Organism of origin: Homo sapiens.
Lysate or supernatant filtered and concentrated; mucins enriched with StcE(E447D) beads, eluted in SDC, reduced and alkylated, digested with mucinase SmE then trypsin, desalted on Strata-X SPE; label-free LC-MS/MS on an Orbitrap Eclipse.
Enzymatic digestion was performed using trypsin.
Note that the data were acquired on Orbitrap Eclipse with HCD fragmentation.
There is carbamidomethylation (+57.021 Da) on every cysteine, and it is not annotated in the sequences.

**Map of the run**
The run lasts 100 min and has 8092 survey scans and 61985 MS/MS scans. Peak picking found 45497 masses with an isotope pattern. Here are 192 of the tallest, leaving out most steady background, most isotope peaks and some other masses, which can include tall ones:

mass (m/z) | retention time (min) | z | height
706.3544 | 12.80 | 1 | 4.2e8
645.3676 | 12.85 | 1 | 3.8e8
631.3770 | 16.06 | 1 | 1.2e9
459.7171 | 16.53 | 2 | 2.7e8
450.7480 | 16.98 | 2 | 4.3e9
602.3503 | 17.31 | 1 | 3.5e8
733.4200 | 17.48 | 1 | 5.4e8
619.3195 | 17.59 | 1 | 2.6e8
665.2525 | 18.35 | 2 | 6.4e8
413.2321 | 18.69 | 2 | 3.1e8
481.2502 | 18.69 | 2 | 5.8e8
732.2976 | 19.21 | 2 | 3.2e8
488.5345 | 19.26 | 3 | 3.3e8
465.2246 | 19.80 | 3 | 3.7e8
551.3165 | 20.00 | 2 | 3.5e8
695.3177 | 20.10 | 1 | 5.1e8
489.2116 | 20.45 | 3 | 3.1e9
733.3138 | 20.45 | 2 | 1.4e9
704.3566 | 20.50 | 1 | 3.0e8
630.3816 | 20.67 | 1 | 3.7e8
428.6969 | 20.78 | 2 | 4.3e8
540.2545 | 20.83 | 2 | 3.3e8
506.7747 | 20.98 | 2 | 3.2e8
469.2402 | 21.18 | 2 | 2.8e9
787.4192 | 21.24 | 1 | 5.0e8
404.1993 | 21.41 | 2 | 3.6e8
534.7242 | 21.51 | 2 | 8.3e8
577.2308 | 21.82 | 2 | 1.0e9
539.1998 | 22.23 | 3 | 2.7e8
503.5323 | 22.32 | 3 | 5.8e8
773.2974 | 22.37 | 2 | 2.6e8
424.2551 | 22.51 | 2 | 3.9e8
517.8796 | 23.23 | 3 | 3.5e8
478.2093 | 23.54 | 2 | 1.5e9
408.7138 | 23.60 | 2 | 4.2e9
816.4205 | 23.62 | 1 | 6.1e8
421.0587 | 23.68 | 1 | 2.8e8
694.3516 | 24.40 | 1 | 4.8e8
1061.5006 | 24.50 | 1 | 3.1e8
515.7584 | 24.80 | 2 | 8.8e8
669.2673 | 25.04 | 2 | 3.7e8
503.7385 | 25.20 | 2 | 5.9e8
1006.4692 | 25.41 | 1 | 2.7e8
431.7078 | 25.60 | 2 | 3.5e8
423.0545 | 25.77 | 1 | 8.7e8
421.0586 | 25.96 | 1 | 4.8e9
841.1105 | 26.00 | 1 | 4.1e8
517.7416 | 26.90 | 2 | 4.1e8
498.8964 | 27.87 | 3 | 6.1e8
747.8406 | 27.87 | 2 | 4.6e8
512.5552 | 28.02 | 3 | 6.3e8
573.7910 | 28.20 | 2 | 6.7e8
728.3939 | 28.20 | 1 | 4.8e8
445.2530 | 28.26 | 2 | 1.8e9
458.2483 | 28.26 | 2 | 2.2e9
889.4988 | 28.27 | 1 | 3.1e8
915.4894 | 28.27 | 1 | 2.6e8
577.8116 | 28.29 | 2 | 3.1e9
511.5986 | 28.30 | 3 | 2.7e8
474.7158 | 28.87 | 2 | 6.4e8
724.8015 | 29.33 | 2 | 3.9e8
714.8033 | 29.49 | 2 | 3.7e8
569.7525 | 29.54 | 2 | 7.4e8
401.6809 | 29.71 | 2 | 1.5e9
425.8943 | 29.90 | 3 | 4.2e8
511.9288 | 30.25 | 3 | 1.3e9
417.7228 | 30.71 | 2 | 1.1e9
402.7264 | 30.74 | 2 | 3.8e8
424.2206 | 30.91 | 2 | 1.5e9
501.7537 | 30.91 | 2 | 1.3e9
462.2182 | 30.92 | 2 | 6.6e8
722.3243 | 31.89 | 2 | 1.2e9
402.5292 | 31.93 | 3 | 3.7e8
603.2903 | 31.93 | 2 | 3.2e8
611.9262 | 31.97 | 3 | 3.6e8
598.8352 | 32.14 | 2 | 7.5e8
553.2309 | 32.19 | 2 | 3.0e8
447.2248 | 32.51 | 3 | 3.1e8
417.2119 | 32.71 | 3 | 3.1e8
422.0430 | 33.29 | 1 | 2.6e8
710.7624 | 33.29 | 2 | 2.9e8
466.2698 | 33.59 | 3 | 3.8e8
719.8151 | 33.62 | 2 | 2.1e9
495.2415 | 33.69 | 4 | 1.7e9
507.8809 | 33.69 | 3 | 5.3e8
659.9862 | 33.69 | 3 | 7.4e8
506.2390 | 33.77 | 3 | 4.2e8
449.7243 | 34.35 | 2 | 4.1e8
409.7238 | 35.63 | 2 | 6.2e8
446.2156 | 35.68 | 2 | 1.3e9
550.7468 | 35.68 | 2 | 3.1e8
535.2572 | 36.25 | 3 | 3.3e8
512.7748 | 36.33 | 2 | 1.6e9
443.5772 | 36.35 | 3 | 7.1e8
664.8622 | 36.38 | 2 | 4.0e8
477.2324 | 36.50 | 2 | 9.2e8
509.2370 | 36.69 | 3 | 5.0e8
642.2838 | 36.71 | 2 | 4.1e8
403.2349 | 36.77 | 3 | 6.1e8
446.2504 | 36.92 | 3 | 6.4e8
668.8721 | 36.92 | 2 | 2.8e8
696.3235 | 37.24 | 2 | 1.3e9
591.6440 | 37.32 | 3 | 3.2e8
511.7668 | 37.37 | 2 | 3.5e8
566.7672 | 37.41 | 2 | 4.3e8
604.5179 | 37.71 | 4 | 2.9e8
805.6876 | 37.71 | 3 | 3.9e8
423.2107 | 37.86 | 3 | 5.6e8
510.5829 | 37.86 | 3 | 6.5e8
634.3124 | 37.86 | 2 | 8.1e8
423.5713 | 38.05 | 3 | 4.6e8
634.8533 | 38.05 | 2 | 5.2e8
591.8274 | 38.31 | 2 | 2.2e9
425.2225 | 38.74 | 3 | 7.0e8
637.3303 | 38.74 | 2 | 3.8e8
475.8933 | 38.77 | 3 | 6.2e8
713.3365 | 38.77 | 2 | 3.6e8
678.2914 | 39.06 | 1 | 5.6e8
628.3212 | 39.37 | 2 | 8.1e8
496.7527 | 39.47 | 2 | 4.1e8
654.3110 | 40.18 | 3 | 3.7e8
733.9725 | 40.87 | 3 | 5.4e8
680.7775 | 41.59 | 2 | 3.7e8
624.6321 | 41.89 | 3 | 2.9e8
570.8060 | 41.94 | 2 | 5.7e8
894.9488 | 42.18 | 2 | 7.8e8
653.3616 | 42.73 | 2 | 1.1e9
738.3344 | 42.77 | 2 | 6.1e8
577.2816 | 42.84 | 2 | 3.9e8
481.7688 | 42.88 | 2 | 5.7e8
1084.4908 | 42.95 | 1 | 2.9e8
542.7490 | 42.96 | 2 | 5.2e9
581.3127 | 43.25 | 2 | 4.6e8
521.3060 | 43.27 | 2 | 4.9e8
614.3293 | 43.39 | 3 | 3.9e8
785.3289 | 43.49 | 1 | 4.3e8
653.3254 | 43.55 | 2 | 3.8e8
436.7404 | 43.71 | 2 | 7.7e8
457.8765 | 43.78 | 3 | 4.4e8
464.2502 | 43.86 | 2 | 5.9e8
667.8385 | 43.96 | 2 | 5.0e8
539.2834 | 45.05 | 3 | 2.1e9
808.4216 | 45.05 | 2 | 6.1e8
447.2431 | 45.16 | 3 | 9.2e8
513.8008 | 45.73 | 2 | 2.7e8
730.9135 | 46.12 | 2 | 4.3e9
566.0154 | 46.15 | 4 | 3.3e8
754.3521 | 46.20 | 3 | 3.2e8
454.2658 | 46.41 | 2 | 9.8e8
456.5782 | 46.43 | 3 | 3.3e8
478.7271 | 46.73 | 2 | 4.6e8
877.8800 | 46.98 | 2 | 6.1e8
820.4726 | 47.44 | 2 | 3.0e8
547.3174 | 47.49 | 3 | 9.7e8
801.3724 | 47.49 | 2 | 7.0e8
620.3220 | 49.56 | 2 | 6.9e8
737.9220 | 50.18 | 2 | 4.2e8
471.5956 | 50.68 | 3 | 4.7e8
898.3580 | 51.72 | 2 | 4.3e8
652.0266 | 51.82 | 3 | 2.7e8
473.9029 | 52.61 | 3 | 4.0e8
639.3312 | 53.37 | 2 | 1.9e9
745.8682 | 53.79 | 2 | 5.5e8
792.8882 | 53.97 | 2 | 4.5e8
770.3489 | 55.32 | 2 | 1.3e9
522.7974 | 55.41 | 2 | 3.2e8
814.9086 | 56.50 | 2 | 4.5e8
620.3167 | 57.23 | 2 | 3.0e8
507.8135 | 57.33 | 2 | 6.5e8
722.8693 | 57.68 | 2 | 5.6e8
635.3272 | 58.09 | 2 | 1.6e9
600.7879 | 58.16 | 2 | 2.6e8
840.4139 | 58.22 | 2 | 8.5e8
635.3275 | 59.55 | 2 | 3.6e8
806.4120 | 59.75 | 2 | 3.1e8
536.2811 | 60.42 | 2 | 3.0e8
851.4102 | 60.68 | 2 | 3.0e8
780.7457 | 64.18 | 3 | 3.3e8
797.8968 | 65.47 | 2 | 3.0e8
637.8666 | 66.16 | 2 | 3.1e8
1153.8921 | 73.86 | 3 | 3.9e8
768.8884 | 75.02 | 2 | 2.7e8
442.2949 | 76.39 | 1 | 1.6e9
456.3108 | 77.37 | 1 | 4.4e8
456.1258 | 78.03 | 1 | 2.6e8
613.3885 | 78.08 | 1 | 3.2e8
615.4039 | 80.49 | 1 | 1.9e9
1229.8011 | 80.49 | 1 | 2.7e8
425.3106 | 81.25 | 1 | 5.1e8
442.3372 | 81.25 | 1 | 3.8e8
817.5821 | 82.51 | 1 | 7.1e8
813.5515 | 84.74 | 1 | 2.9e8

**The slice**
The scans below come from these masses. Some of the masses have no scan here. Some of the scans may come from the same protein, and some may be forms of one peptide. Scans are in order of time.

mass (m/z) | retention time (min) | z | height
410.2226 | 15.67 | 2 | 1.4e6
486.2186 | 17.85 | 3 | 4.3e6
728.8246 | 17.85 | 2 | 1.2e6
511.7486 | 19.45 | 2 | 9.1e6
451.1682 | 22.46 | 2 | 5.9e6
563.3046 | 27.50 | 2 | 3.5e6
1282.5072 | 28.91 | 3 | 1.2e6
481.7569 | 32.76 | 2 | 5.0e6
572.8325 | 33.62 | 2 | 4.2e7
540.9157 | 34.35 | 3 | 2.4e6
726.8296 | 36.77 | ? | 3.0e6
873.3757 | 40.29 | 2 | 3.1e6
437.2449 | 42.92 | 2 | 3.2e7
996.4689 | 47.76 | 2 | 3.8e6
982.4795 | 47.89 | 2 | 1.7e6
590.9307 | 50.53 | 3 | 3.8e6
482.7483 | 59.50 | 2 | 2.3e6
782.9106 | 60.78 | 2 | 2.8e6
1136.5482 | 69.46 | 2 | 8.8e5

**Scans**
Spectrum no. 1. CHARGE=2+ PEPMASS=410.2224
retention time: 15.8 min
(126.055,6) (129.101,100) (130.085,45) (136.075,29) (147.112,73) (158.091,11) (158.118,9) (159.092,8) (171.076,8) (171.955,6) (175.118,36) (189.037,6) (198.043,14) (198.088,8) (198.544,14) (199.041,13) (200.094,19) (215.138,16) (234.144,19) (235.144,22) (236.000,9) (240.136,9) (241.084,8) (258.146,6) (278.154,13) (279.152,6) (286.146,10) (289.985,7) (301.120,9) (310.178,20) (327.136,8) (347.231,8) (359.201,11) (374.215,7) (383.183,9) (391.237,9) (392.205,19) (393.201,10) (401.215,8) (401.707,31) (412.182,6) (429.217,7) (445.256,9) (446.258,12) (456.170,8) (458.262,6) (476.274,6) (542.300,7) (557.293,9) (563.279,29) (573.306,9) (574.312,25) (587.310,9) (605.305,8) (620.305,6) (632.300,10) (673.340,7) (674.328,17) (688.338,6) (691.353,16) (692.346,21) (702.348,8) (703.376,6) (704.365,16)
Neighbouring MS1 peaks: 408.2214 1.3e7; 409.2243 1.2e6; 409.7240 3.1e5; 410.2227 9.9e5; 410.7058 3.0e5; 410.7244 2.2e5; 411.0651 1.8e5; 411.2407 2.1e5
Potential peptides: {"KQGDLMK": 0.99}
Source protein: Catenin alpha-1 (CTNNA1, P35221)
Matched peaks:
m/z 147.112: y1
m/z 278.154: y2
m/z 391.237: y3
m/z 563.279: y5
m/z 691.353: y6
m/z 429.217: b4
m/z 542.300: b5
m/z 673.340: b6
m/z 129.101: y1-H2O
m/z 130.085: y1-NH3
m/z 374.215: y3-NH3
m/z 674.328: y6-NH3
m/z 240.136: b2-NH3
m/z 412.182: b4-NH3
m/z 401.215: precursor-H2O²⁺
m/z 401.707: precursor-NH3²⁺

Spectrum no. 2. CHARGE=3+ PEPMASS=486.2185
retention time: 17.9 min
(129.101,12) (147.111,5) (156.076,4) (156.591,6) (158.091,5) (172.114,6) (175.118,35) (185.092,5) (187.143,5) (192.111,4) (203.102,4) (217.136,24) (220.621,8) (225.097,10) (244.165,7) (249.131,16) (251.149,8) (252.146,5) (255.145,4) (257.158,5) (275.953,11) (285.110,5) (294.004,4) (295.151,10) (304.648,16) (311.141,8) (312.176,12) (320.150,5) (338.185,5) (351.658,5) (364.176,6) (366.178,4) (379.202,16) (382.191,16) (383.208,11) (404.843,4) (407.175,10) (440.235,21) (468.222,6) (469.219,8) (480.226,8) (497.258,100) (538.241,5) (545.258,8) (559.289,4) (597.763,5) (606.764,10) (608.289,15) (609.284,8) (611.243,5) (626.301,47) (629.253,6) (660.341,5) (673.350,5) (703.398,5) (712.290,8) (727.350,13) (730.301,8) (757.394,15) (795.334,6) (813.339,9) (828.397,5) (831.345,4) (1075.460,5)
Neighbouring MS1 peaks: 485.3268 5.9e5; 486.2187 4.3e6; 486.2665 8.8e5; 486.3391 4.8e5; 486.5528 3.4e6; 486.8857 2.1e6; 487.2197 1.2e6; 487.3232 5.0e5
Potential peptides: {"MLHACTSEGSAHR": 0.90}
Source protein: Hepatocyte growth factor activator serine protease (HGFAC, Q04756)
Matched peaks:
m/z 175.118: y1
m/z 312.176: y2
m/z 156.591: y2²⁺
m/z 383.208: y3
m/z 192.111: y3²⁺
m/z 1075.460: y10
m/z 538.241: y10²⁺
m/z 606.764: y11²⁺
m/z 404.843: y11³⁺
m/z 382.191: b3
m/z 158.091: y1-NH3
m/z 295.151: y2-NH3
m/z 320.150: y6-NH3²⁺
m/z 597.763: y11-H2O²⁺
m/z 364.176: b3-H2O
m/z 217.136: a2

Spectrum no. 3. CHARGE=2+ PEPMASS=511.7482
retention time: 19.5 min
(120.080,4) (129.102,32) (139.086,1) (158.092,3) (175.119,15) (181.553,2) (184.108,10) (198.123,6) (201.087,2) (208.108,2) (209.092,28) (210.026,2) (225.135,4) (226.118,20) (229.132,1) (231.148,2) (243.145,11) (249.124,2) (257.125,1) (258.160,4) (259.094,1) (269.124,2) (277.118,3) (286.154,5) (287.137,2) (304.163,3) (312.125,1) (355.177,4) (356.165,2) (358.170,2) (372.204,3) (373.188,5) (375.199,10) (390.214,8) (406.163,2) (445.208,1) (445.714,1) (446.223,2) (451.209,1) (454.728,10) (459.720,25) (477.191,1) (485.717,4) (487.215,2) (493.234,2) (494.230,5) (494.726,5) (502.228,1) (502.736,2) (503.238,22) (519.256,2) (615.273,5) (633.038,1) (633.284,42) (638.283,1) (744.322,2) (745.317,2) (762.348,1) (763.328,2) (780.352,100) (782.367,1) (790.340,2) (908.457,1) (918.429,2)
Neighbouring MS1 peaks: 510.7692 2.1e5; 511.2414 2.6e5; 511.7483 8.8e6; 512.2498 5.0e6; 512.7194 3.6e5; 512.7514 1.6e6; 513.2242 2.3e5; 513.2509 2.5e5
Potential peptides: {"NKFEEAER": 0.99}
Source protein: Glucosidase 2 subunit beta (PRKCSH, P14314)
Matched peaks:
m/z 175.119: y1
m/z 304.163: y2
m/z 375.199: y3
m/z 633.284: y5
m/z 780.352: y6
m/z 908.457: y7
m/z 454.728: y7²⁺
m/z 243.145: b2
m/z 390.214: b3
m/z 519.256: b4
m/z 158.092: y1-NH3
m/z 286.154: y2-H2O
m/z 287.137: y2-NH3
m/z 358.170: y3-NH3
m/z 487.215: y4-NH3
m/z 615.273: y5-H2O
m/z 762.348: y6-H2O
m/z 763.328: y6-NH3
m/z 225.135: b2-H2O
m/z 226.118: b2-NH3
m/z 372.204: b3-H2O
m/z 373.188: b3-NH3
m/z 502.228: b4-NH3
m/z 503.238: precursor-NH3²⁺
m/z 201.087: internal-EA
m/z 249.124: internal-FE-CO
m/z 259.094: internal-EE
m/z 277.118: internal-FE
m/z 406.163: internal-FEE
m/z 120.080: immonium F

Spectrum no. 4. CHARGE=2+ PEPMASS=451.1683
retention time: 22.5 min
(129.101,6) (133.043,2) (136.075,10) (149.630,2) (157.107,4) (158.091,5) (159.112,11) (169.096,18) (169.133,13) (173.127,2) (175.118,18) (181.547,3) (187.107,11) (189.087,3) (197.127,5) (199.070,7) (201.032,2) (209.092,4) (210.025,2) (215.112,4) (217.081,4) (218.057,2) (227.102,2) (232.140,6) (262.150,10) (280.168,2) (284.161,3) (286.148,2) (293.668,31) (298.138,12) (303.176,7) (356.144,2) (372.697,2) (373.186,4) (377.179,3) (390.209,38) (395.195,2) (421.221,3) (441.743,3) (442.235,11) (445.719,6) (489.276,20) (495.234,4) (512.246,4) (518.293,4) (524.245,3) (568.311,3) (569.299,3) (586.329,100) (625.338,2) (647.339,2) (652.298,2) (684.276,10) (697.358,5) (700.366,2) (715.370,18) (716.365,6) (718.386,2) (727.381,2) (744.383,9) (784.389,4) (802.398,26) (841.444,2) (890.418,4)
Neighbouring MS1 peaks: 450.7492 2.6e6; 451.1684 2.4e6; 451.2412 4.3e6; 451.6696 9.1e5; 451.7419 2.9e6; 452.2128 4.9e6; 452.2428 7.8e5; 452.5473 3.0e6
Potential peptides: {"GCCFDSR": 0.90}
Source protein: Trefoil factor 3 (TFF3, Q07654)
Matched peaks:
m/z 175.118: y1
m/z 262.150: y2
m/z 377.179: y3
m/z 524.245: y4
m/z 684.276: y5
m/z 218.057: b2
m/z 157.107: y1-H2O
m/z 158.091: y1-NH3
m/z 133.043: immonium C(cam)
Probably mixed in: RPEEITR (2+, m/z 450.75): b4 512.246, y4 518.293, y5 647.339, y6 744.383

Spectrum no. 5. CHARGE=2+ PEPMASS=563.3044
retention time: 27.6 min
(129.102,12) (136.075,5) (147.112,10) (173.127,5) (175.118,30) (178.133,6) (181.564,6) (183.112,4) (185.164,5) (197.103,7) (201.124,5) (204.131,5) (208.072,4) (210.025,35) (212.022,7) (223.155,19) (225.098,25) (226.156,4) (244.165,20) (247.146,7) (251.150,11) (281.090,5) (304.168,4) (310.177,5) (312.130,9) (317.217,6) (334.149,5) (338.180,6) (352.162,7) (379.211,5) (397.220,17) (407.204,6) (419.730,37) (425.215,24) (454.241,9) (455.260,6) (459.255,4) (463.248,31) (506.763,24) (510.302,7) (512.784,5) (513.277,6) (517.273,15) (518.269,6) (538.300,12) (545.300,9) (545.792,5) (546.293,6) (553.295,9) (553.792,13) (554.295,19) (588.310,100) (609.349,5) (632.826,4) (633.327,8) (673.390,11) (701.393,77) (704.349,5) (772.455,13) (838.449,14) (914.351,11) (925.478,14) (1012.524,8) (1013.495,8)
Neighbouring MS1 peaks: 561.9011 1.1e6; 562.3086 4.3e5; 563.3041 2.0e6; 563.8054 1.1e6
Potential peptides: {"LSSHIANVER": 0.99}
Source protein: Gelsolin (GSN, P06396)
Matched peaks:
m/z 175.118: y1
m/z 517.273: y4
m/z 588.310: y5
m/z 701.393: y6
m/z 838.449: y7
m/z 419.730: y7²⁺
m/z 925.478: y8
m/z 463.248: y8²⁺
m/z 1012.524: y9
m/z 506.763: y9²⁺
m/z 201.124: b2
m/z 425.215: b4
m/z 538.300: b5
m/z 454.241: y8-H2O²⁺
m/z 183.112: b2-H2O
m/z 407.204: b4-H2O
m/z 173.127: a2
m/z 397.220: a4
m/z 510.302: a5
m/z 554.295: precursor-H2O²⁺
m/z 197.103: internal-SH-CO
m/z 223.155: internal-HI-CO
m/z 225.098: internal-SH
m/z 251.150: internal-HI
m/z 312.130: internal-SSH
m/z 338.180: internal-SHI

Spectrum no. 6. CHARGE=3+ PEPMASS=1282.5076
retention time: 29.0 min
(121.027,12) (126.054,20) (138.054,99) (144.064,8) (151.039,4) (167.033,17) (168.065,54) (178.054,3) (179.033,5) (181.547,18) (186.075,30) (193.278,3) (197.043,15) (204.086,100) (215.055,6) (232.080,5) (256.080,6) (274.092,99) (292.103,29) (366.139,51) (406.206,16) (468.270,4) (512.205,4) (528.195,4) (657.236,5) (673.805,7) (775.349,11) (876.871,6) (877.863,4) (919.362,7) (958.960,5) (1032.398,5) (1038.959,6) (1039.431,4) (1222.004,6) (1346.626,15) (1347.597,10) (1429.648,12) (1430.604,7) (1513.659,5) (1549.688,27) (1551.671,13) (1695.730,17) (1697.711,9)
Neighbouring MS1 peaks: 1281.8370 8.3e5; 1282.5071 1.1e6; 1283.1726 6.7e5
Potential peptides: no confident match

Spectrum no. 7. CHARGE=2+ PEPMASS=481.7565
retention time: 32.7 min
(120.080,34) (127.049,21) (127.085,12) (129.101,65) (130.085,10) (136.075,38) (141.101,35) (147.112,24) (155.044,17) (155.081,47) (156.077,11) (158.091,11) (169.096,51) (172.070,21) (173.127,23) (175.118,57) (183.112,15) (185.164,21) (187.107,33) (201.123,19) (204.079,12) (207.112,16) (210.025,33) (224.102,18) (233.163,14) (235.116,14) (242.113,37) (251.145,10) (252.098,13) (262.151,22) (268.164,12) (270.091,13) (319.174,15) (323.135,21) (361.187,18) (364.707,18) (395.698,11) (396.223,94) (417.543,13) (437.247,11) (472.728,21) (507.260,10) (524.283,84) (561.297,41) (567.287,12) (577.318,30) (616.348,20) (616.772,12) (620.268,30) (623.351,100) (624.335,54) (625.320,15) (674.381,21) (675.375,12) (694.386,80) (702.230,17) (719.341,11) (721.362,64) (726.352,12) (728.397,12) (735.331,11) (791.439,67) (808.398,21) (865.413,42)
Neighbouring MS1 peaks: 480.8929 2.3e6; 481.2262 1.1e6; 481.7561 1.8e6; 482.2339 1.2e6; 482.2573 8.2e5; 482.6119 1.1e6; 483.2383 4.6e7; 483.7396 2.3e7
Potential peptides: {"GNPAVSYVR": 0.99}
Source protein: IgGFc-binding protein (FCGBP, Q9Y6R7)
Matched peaks:
m/z 175.118: y1
m/z 437.247: y3
m/z 524.283: y4
m/z 623.351: y5
m/z 694.386: y6
m/z 791.439: y7
m/z 396.223: y7²⁺
m/z 172.070: b2
m/z 158.091: y1-NH3
m/z 507.260: y4-NH3
m/z 155.044: b2-NH3
m/z 252.098: b3-NH3
m/z 323.135: b4-NH3
m/z 268.164: internal-PAV
m/z 136.075: immonium Y

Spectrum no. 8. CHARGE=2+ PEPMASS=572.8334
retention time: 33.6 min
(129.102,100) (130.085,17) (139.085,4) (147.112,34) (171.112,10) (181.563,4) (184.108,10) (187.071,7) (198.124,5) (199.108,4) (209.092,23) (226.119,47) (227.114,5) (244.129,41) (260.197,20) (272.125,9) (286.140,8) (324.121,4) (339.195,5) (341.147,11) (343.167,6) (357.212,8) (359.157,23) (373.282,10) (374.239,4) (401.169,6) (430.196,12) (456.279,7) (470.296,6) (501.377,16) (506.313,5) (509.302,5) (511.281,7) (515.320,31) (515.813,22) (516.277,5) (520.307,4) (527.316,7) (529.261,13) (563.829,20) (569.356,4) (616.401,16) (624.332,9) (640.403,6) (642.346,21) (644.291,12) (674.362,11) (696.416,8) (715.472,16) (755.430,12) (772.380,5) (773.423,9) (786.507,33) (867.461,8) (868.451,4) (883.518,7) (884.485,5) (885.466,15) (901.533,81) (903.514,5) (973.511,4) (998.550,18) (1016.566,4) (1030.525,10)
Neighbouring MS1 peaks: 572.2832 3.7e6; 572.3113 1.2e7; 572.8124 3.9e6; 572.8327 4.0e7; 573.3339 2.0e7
Potential peptides: {"DKDAVDKLLK": 0.99}
Source protein: Protein S100-P (S100P, P25815)
Matched peaks:
m/z 147.112: y1
m/z 260.197: y2
m/z 373.282: y3
m/z 501.377: y4
m/z 616.401: y5
m/z 715.472: y6
m/z 786.507: y7
m/z 901.533: y8
m/z 515.320: y9²⁺
m/z 244.129: b2
m/z 359.157: b3
m/z 430.196: b4
m/z 529.261: b5
m/z 644.291: b6
m/z 772.380: b7
m/z 885.466: b8
m/z 998.550: b9
m/z 129.102: y1-H2O
m/z 130.085: y1-NH3
m/z 883.518: y8-H2O
m/z 506.313: y9-H2O²⁺
m/z 226.119: b2-H2O
m/z 341.147: b3-H2O
m/z 867.461: b8-H2O
m/z 868.451: b8-NH3
m/z 563.829: precursor-H2O²⁺
m/z 187.071: internal-DA
m/z 286.140: internal-DAV
m/z 357.212: internal-DKL
m/z 401.169: internal-DAVD
m/z 456.279: internal-VDKL
m/z 470.296: internal-DKLL
Probably mixed in: IGAEVYHNLK (2+, m/z 572.31): b2 171.112, y3 374.239, y5 674.362, y8 973.511, y9 1030.525

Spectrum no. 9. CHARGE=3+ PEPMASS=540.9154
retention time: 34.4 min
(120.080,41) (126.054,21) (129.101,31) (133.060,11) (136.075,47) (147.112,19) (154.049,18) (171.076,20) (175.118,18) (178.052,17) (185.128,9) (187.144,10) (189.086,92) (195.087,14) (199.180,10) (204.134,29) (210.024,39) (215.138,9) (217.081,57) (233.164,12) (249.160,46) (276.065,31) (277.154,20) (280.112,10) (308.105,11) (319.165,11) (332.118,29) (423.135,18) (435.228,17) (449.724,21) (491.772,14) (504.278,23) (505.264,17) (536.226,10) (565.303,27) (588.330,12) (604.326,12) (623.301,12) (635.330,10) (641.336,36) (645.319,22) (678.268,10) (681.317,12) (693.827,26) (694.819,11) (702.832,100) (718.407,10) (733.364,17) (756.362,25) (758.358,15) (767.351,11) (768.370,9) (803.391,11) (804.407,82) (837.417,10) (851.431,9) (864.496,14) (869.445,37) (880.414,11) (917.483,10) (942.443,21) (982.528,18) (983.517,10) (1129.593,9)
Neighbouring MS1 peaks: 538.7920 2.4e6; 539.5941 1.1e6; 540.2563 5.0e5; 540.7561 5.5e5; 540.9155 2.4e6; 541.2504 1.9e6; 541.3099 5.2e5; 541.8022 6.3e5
Potential peptides: {"SEDCFILDHGKDGK": 0.99}
Source protein: Gelsolin (GSN, P06396)
Matched peaks:
m/z 147.112: y1
m/z 204.134: y2
m/z 319.165: y3
m/z 504.278: y5
m/z 641.336: y6
m/z 756.362: y7
m/z 869.445: y8
m/z 435.228: y8²⁺
m/z 982.528: y9
m/z 491.772: y9²⁺
m/z 1129.593: y10
m/z 565.303: y10²⁺
m/z 645.319: y11²⁺
m/z 702.832: y12²⁺
m/z 767.351: y13²⁺
m/z 217.081: b2
m/z 129.101: y1-H2O
m/z 851.431: y8-H2O
m/z 693.827: y12-H2O²⁺
m/z 189.086: a2
m/z 195.087: internal-HG
m/z 276.065: internal-DC
m/z 280.112: internal-CF-CO
m/z 308.105: internal-CF
m/z 423.135: internal-DCF
m/z 120.080: immonium F

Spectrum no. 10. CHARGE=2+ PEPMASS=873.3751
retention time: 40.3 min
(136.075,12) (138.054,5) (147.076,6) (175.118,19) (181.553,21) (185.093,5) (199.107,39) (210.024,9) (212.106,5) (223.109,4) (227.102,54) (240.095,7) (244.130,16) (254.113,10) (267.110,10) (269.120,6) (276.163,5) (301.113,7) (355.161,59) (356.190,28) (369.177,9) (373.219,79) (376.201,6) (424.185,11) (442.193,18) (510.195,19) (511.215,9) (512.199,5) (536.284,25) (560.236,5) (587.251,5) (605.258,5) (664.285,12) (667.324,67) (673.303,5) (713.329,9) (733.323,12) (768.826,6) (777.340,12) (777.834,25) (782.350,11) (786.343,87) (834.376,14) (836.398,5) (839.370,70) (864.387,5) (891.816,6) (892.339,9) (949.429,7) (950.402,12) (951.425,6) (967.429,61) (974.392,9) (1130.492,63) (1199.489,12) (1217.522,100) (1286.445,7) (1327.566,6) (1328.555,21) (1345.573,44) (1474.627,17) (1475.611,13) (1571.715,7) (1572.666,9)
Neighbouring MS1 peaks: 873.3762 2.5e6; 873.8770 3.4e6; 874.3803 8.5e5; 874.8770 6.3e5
Potential peptides: {"SSPEQSYQGDMYPTR": 0.99}
Source protein: G-protein coupled receptor family C group 5 member C (GPRC5C, Q9NQ84)
Matched peaks:
m/z 175.118: y1
m/z 276.163: y2
m/z 373.219: y3
m/z 536.284: y4
m/z 667.324: y5
m/z 782.350: y6
m/z 839.370: y7
m/z 967.429: y8
m/z 1130.492: y9
m/z 1217.522: y10
m/z 1345.573: y11
m/z 673.303: y11²⁺
m/z 1474.627: y12
m/z 786.343: y13²⁺
m/z 356.190: y3-NH3
m/z 949.429: y8-H2O
m/z 950.402: y8-NH3
m/z 1327.566: y11-H2O
m/z 1328.555: y11-NH3
m/z 664.285: y11-H2O²⁺
m/z 777.340: y13-H2O²⁺
m/z 777.834: y13-NH3²⁺
m/z 254.113: b3-H2O
m/z 511.215: b5-H2O
m/z 512.199: b5-NH3
m/z 147.076: a2
m/z 244.130: a3
m/z 185.093: internal-SP
m/z 199.107: internal-PT
m/z 227.102: internal-PE
m/z 301.113: internal-QGD
m/z 355.161: internal-PEQ
m/z 442.193: internal-SPEQ
m/z 605.258: internal-PEQSY
m/z 136.075: immonium Y

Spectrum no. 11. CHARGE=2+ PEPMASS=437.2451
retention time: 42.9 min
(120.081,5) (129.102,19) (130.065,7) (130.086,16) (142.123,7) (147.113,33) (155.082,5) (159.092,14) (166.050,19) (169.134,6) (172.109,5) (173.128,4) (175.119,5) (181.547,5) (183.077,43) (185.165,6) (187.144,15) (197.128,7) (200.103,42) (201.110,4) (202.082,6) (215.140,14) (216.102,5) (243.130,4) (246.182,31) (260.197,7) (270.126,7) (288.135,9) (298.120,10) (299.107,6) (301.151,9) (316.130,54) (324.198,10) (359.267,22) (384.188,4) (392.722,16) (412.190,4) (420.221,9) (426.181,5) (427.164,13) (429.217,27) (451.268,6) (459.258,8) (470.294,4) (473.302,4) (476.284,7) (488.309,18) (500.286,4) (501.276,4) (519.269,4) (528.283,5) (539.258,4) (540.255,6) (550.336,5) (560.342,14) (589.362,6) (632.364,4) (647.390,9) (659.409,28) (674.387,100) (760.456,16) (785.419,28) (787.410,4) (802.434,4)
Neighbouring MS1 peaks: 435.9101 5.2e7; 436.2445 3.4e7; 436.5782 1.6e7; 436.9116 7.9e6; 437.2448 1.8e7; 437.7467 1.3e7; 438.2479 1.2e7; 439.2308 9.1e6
Potential peptides: {"QAWEVIK": 0.65, "AQWEVIK": 0.35}
Source protein: Transformation/transcription domain-associated protein (TRRAP, Q9Y4A5), if the peptide is right
Matched peaks for the first candidate:
m/z 147.113: y1
m/z 260.197: y2
m/z 359.267: y3
m/z 488.309: y4
m/z 674.387: y5
m/z 200.103: b2
m/z 129.102: y1-H2O
m/z 130.086: y1-NH3
m/z 470.294: y4-H2O
m/z 183.077: b2-NH3
m/z 172.109: a2
m/z 528.283: internal-WEVI
m/z 159.092: immonium W

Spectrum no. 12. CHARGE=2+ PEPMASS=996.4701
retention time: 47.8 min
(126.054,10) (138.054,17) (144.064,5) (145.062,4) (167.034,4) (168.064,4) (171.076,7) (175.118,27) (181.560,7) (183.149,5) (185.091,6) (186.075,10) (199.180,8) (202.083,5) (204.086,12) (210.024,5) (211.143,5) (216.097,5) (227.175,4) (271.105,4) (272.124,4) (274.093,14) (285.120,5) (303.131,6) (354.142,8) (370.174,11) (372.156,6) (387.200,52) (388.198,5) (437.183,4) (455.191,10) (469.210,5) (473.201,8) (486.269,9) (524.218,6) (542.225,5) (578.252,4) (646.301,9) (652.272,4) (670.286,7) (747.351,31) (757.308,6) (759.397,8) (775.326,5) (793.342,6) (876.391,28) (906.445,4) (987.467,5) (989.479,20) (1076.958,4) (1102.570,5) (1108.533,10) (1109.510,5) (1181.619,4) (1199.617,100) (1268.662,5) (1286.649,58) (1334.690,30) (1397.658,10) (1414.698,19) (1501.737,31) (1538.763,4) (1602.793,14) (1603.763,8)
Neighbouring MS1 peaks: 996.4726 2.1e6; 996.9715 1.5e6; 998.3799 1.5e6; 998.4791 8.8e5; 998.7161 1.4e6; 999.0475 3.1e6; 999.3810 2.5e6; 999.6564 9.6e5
Potential peptides: {"SGGSTTSQSPLLETCVPDR": 0.99}
Source protein: Prothrombin (F2, P00735, Bos taurus), a common contaminant
Matched peaks:
m/z 175.118: y1
m/z 387.200: y3
m/z 486.269: y4
m/z 646.301: y5
m/z 747.351: y6
m/z 876.391: y7
m/z 989.479: y8
m/z 1102.570: y9
m/z 1199.617: y10
m/z 1286.649: y11
m/z 1414.698: y12
m/z 1501.737: y13
m/z 1602.793: y14
m/z 145.062: b2
m/z 202.083: b3
m/z 578.252: b7
m/z 793.342: b9
m/z 370.174: y3-NH3
m/z 1181.619: y10-H2O
m/z 1397.658: y12-NH3
m/z 271.105: b4-H2O
m/z 372.156: b5-H2O
m/z 473.201: b6-H2O
m/z 775.326: b9-H2O
m/z 987.467: precursor-H2O²⁺
m/z 185.091: internal-SP
m/z 216.097: internal-SQ
m/z 227.175: internal-LL
m/z 285.120: internal-SQS-H2O
m/z 303.131: internal-SQS

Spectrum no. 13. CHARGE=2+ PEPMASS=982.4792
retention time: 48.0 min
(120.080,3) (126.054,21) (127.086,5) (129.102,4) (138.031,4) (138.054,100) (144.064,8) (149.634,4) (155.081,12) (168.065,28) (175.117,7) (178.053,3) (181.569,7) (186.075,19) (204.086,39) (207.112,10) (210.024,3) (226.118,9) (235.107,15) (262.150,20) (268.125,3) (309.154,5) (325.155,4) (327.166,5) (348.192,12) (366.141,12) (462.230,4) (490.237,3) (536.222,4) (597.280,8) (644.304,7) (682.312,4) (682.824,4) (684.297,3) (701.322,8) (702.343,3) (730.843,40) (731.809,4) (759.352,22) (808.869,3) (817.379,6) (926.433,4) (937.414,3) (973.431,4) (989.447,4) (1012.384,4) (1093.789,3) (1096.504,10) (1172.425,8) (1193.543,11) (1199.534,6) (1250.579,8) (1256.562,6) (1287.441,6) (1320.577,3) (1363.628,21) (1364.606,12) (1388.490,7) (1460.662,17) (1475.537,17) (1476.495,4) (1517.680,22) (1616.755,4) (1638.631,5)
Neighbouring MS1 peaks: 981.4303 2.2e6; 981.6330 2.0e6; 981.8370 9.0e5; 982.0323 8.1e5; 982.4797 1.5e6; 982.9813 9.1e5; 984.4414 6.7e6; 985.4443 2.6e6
Potential peptides: {"SFIVGPP[Oxidation]GPP[Oxidation]GPQGPP[Oxidation]GDSR": 0.70, "another sequence or form": 0.30}
Source protein: Collagen alpha-1(XVII) chain (COL17A1, Q9UMD9), if the peptide is right
Matched peaks:
m/z 175.117: y1
m/z 262.150: y2
m/z 644.304: y6
m/z 701.322: y7
m/z 926.433: y9
m/z 1096.504: y11
m/z 1193.543: y12
m/z 597.280: y12²⁺
m/z 1250.579: y13
m/z 1363.628: y14
m/z 682.312: y14²⁺
m/z 1460.662: y15
m/z 730.843: y15²⁺
m/z 1517.680: y16
m/z 759.352: y16²⁺
m/z 1616.755: y17
m/z 235.107: b2
m/z 348.192: b3
m/z 684.297: y7-NH3
m/z 207.112: a2
m/z 120.080: immonium F

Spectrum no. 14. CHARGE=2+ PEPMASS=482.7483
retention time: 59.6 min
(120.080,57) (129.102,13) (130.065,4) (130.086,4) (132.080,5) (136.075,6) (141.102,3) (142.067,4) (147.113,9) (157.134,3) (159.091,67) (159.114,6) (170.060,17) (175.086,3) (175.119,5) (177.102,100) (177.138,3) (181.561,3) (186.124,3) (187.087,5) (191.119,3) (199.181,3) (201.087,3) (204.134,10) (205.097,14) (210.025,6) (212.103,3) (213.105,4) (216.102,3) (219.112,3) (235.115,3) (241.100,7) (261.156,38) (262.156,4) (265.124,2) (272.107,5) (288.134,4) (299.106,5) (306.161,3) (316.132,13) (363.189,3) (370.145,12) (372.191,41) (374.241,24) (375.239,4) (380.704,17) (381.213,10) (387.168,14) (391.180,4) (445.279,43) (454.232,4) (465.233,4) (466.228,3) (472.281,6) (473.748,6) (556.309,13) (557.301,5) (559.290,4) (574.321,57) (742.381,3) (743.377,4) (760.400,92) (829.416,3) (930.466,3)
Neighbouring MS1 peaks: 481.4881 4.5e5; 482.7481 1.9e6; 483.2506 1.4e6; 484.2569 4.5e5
Potential peptides: {"GFWEALGGK": 0.99}
Source protein: Gelsolin (GSN, P06396)
Matched peaks:
m/z 147.113: y1
m/z 204.134: y2
m/z 261.156: y3
m/z 374.241: y4
m/z 445.279: y5
m/z 574.321: y6
m/z 760.400: y7
m/z 380.704: y7²⁺
m/z 205.097: b2
m/z 391.180: b3
m/z 129.102: y1-H2O
m/z 130.086: y1-NH3
m/z 186.124: y2-H2O
m/z 556.309: y6-H2O
m/z 743.377: y7-NH3
m/z 372.191: y7-NH3²⁺
m/z 187.087: b2-H2O
m/z 177.102: a2
m/z 473.748: precursor-H2O²⁺
m/z 201.087: internal-EA
m/z 288.134: internal-WE-CO
m/z 316.132: internal-WE
m/z 387.168: internal-WEA
m/z 120.080: immonium F
m/z 159.091: immonium W

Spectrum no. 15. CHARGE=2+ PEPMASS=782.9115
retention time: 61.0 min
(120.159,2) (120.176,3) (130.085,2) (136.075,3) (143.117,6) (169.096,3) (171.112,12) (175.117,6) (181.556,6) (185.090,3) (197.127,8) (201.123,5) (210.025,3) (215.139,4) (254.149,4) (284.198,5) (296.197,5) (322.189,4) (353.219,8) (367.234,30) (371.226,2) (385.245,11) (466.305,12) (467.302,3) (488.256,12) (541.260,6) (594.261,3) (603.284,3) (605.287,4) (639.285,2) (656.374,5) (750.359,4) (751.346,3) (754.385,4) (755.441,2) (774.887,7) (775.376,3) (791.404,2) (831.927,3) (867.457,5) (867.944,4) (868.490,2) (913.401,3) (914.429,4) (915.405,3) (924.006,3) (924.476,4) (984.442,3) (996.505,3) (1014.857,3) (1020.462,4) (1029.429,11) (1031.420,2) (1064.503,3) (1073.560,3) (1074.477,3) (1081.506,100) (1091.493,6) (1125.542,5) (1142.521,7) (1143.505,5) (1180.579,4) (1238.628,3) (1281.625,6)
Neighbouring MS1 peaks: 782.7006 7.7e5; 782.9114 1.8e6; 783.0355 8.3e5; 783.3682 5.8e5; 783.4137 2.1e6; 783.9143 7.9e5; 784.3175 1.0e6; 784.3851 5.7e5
Potential peptides: none found

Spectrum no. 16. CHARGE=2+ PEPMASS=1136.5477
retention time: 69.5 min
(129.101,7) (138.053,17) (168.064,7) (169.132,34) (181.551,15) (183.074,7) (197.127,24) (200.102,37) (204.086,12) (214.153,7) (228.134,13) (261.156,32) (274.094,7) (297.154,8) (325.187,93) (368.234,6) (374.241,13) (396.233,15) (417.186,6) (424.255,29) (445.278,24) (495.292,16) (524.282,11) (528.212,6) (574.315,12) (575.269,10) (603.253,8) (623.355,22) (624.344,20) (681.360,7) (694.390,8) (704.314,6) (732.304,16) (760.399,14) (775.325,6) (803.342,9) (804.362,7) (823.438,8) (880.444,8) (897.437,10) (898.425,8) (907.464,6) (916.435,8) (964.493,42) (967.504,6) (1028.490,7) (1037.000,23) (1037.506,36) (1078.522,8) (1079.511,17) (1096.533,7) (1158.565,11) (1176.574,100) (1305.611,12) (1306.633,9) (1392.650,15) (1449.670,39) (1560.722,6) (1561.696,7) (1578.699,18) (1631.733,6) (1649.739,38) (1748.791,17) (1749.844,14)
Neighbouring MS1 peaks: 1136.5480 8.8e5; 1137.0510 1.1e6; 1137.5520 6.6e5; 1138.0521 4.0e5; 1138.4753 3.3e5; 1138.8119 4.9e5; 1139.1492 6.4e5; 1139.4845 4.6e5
Relative to scan 14, this peptide measures about 1307.60 Da heavier. The peaks in common include scan 14's y3, y4, y5, y6 and y7.
Potential peptides: {"AQPVQVAEGSEPDGFWEALGGK": 0.99}
Source protein: Gelsolin (GSN, P06396)
Matched peaks:
m/z 261.156: y3
m/z 374.241: y4
m/z 445.278: y5
m/z 574.315: y6
m/z 760.399: y7
m/z 907.464: y8
m/z 964.493: y9
m/z 1079.511: y10
m/z 1176.574: y11
m/z 1305.611: y12
m/z 1392.650: y13
m/z 1449.670: y14
m/z 1578.699: y15
m/z 1649.739: y16
m/z 1748.791: y17
m/z 1037.000: y20²⁺
m/z 200.102: b2
m/z 297.154: b3
m/z 524.282: b5
m/z 623.355: b6
m/z 694.390: b7
m/z 823.438: b8
m/z 880.444: b9
m/z 1096.533: b11
m/z 129.101: y1-H2O
m/z 1158.565: y11-H2O
m/z 1560.722: y15-H2O
m/z 1561.696: y15-NH3
m/z 1631.733: y16-H2O
m/z 1028.490: y20-NH3²⁺
m/z 183.074: b2-NH3
m/z 1078.522: b11-H2O
m/z 169.132: internal-PV-CO
m/z 197.127: internal-PV
m/z 228.134: internal-VQ
m/z 325.187: internal-QPV
m/z 424.255: internal-PVQV
m/z 495.292: internal-PVQVA
m/z 603.253: internal-PDGFW
m/z 732.304: internal-PDGFWE
m/z 1037.506: y20²⁺ 13C

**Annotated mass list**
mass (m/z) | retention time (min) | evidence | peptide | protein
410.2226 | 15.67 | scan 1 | KQGDLMK | CTNNA1
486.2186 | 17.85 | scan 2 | MLHACTSEGSAHR | HGFAC
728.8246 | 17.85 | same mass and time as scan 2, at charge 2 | MLHACTSEGSAHR | HGFAC
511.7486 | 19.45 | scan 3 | NKFEEAER | PRKCSH
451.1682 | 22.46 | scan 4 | GCCFDSR | TFF3
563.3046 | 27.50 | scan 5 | LSSHIANVER | GSN
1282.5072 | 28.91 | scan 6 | not assigned | -
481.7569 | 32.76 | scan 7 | GNPAVSYVR | FCGBP
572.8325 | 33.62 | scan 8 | DKDAVDKLLK | S100P
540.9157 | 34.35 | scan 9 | SEDCFILDHGKDGK | GSN
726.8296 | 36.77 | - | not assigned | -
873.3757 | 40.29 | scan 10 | SSPEQSYQGDMYPTR | GPRC5C
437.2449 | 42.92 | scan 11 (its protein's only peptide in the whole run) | QAWEVIK (uncertain) | TRRAP, if the peptide is right (rests on one peptide)
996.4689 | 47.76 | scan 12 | SGGSTTSQSPLLETCVPDR | F2 of Bos taurus, a contaminant
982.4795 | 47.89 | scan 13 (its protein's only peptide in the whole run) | SFIVGPP[Oxidation]GPP[Oxidation]GPQGPP[Oxidation]GDSR (uncertain) | COL17A1, if the peptide is right (rests on one peptide)
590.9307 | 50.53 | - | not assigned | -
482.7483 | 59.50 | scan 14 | GFWEALGGK | GSN
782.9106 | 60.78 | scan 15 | not assigned | -
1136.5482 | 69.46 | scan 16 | AQPVQVAEGSEPDGFWEALGGK | GSN

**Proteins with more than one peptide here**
- Scans 5, 9, 14 and 16: 4 peptides of Gelsolin (GSN, P06396). These scans cover residues 328-341, 410-419 and 627-648 of its 782 residues.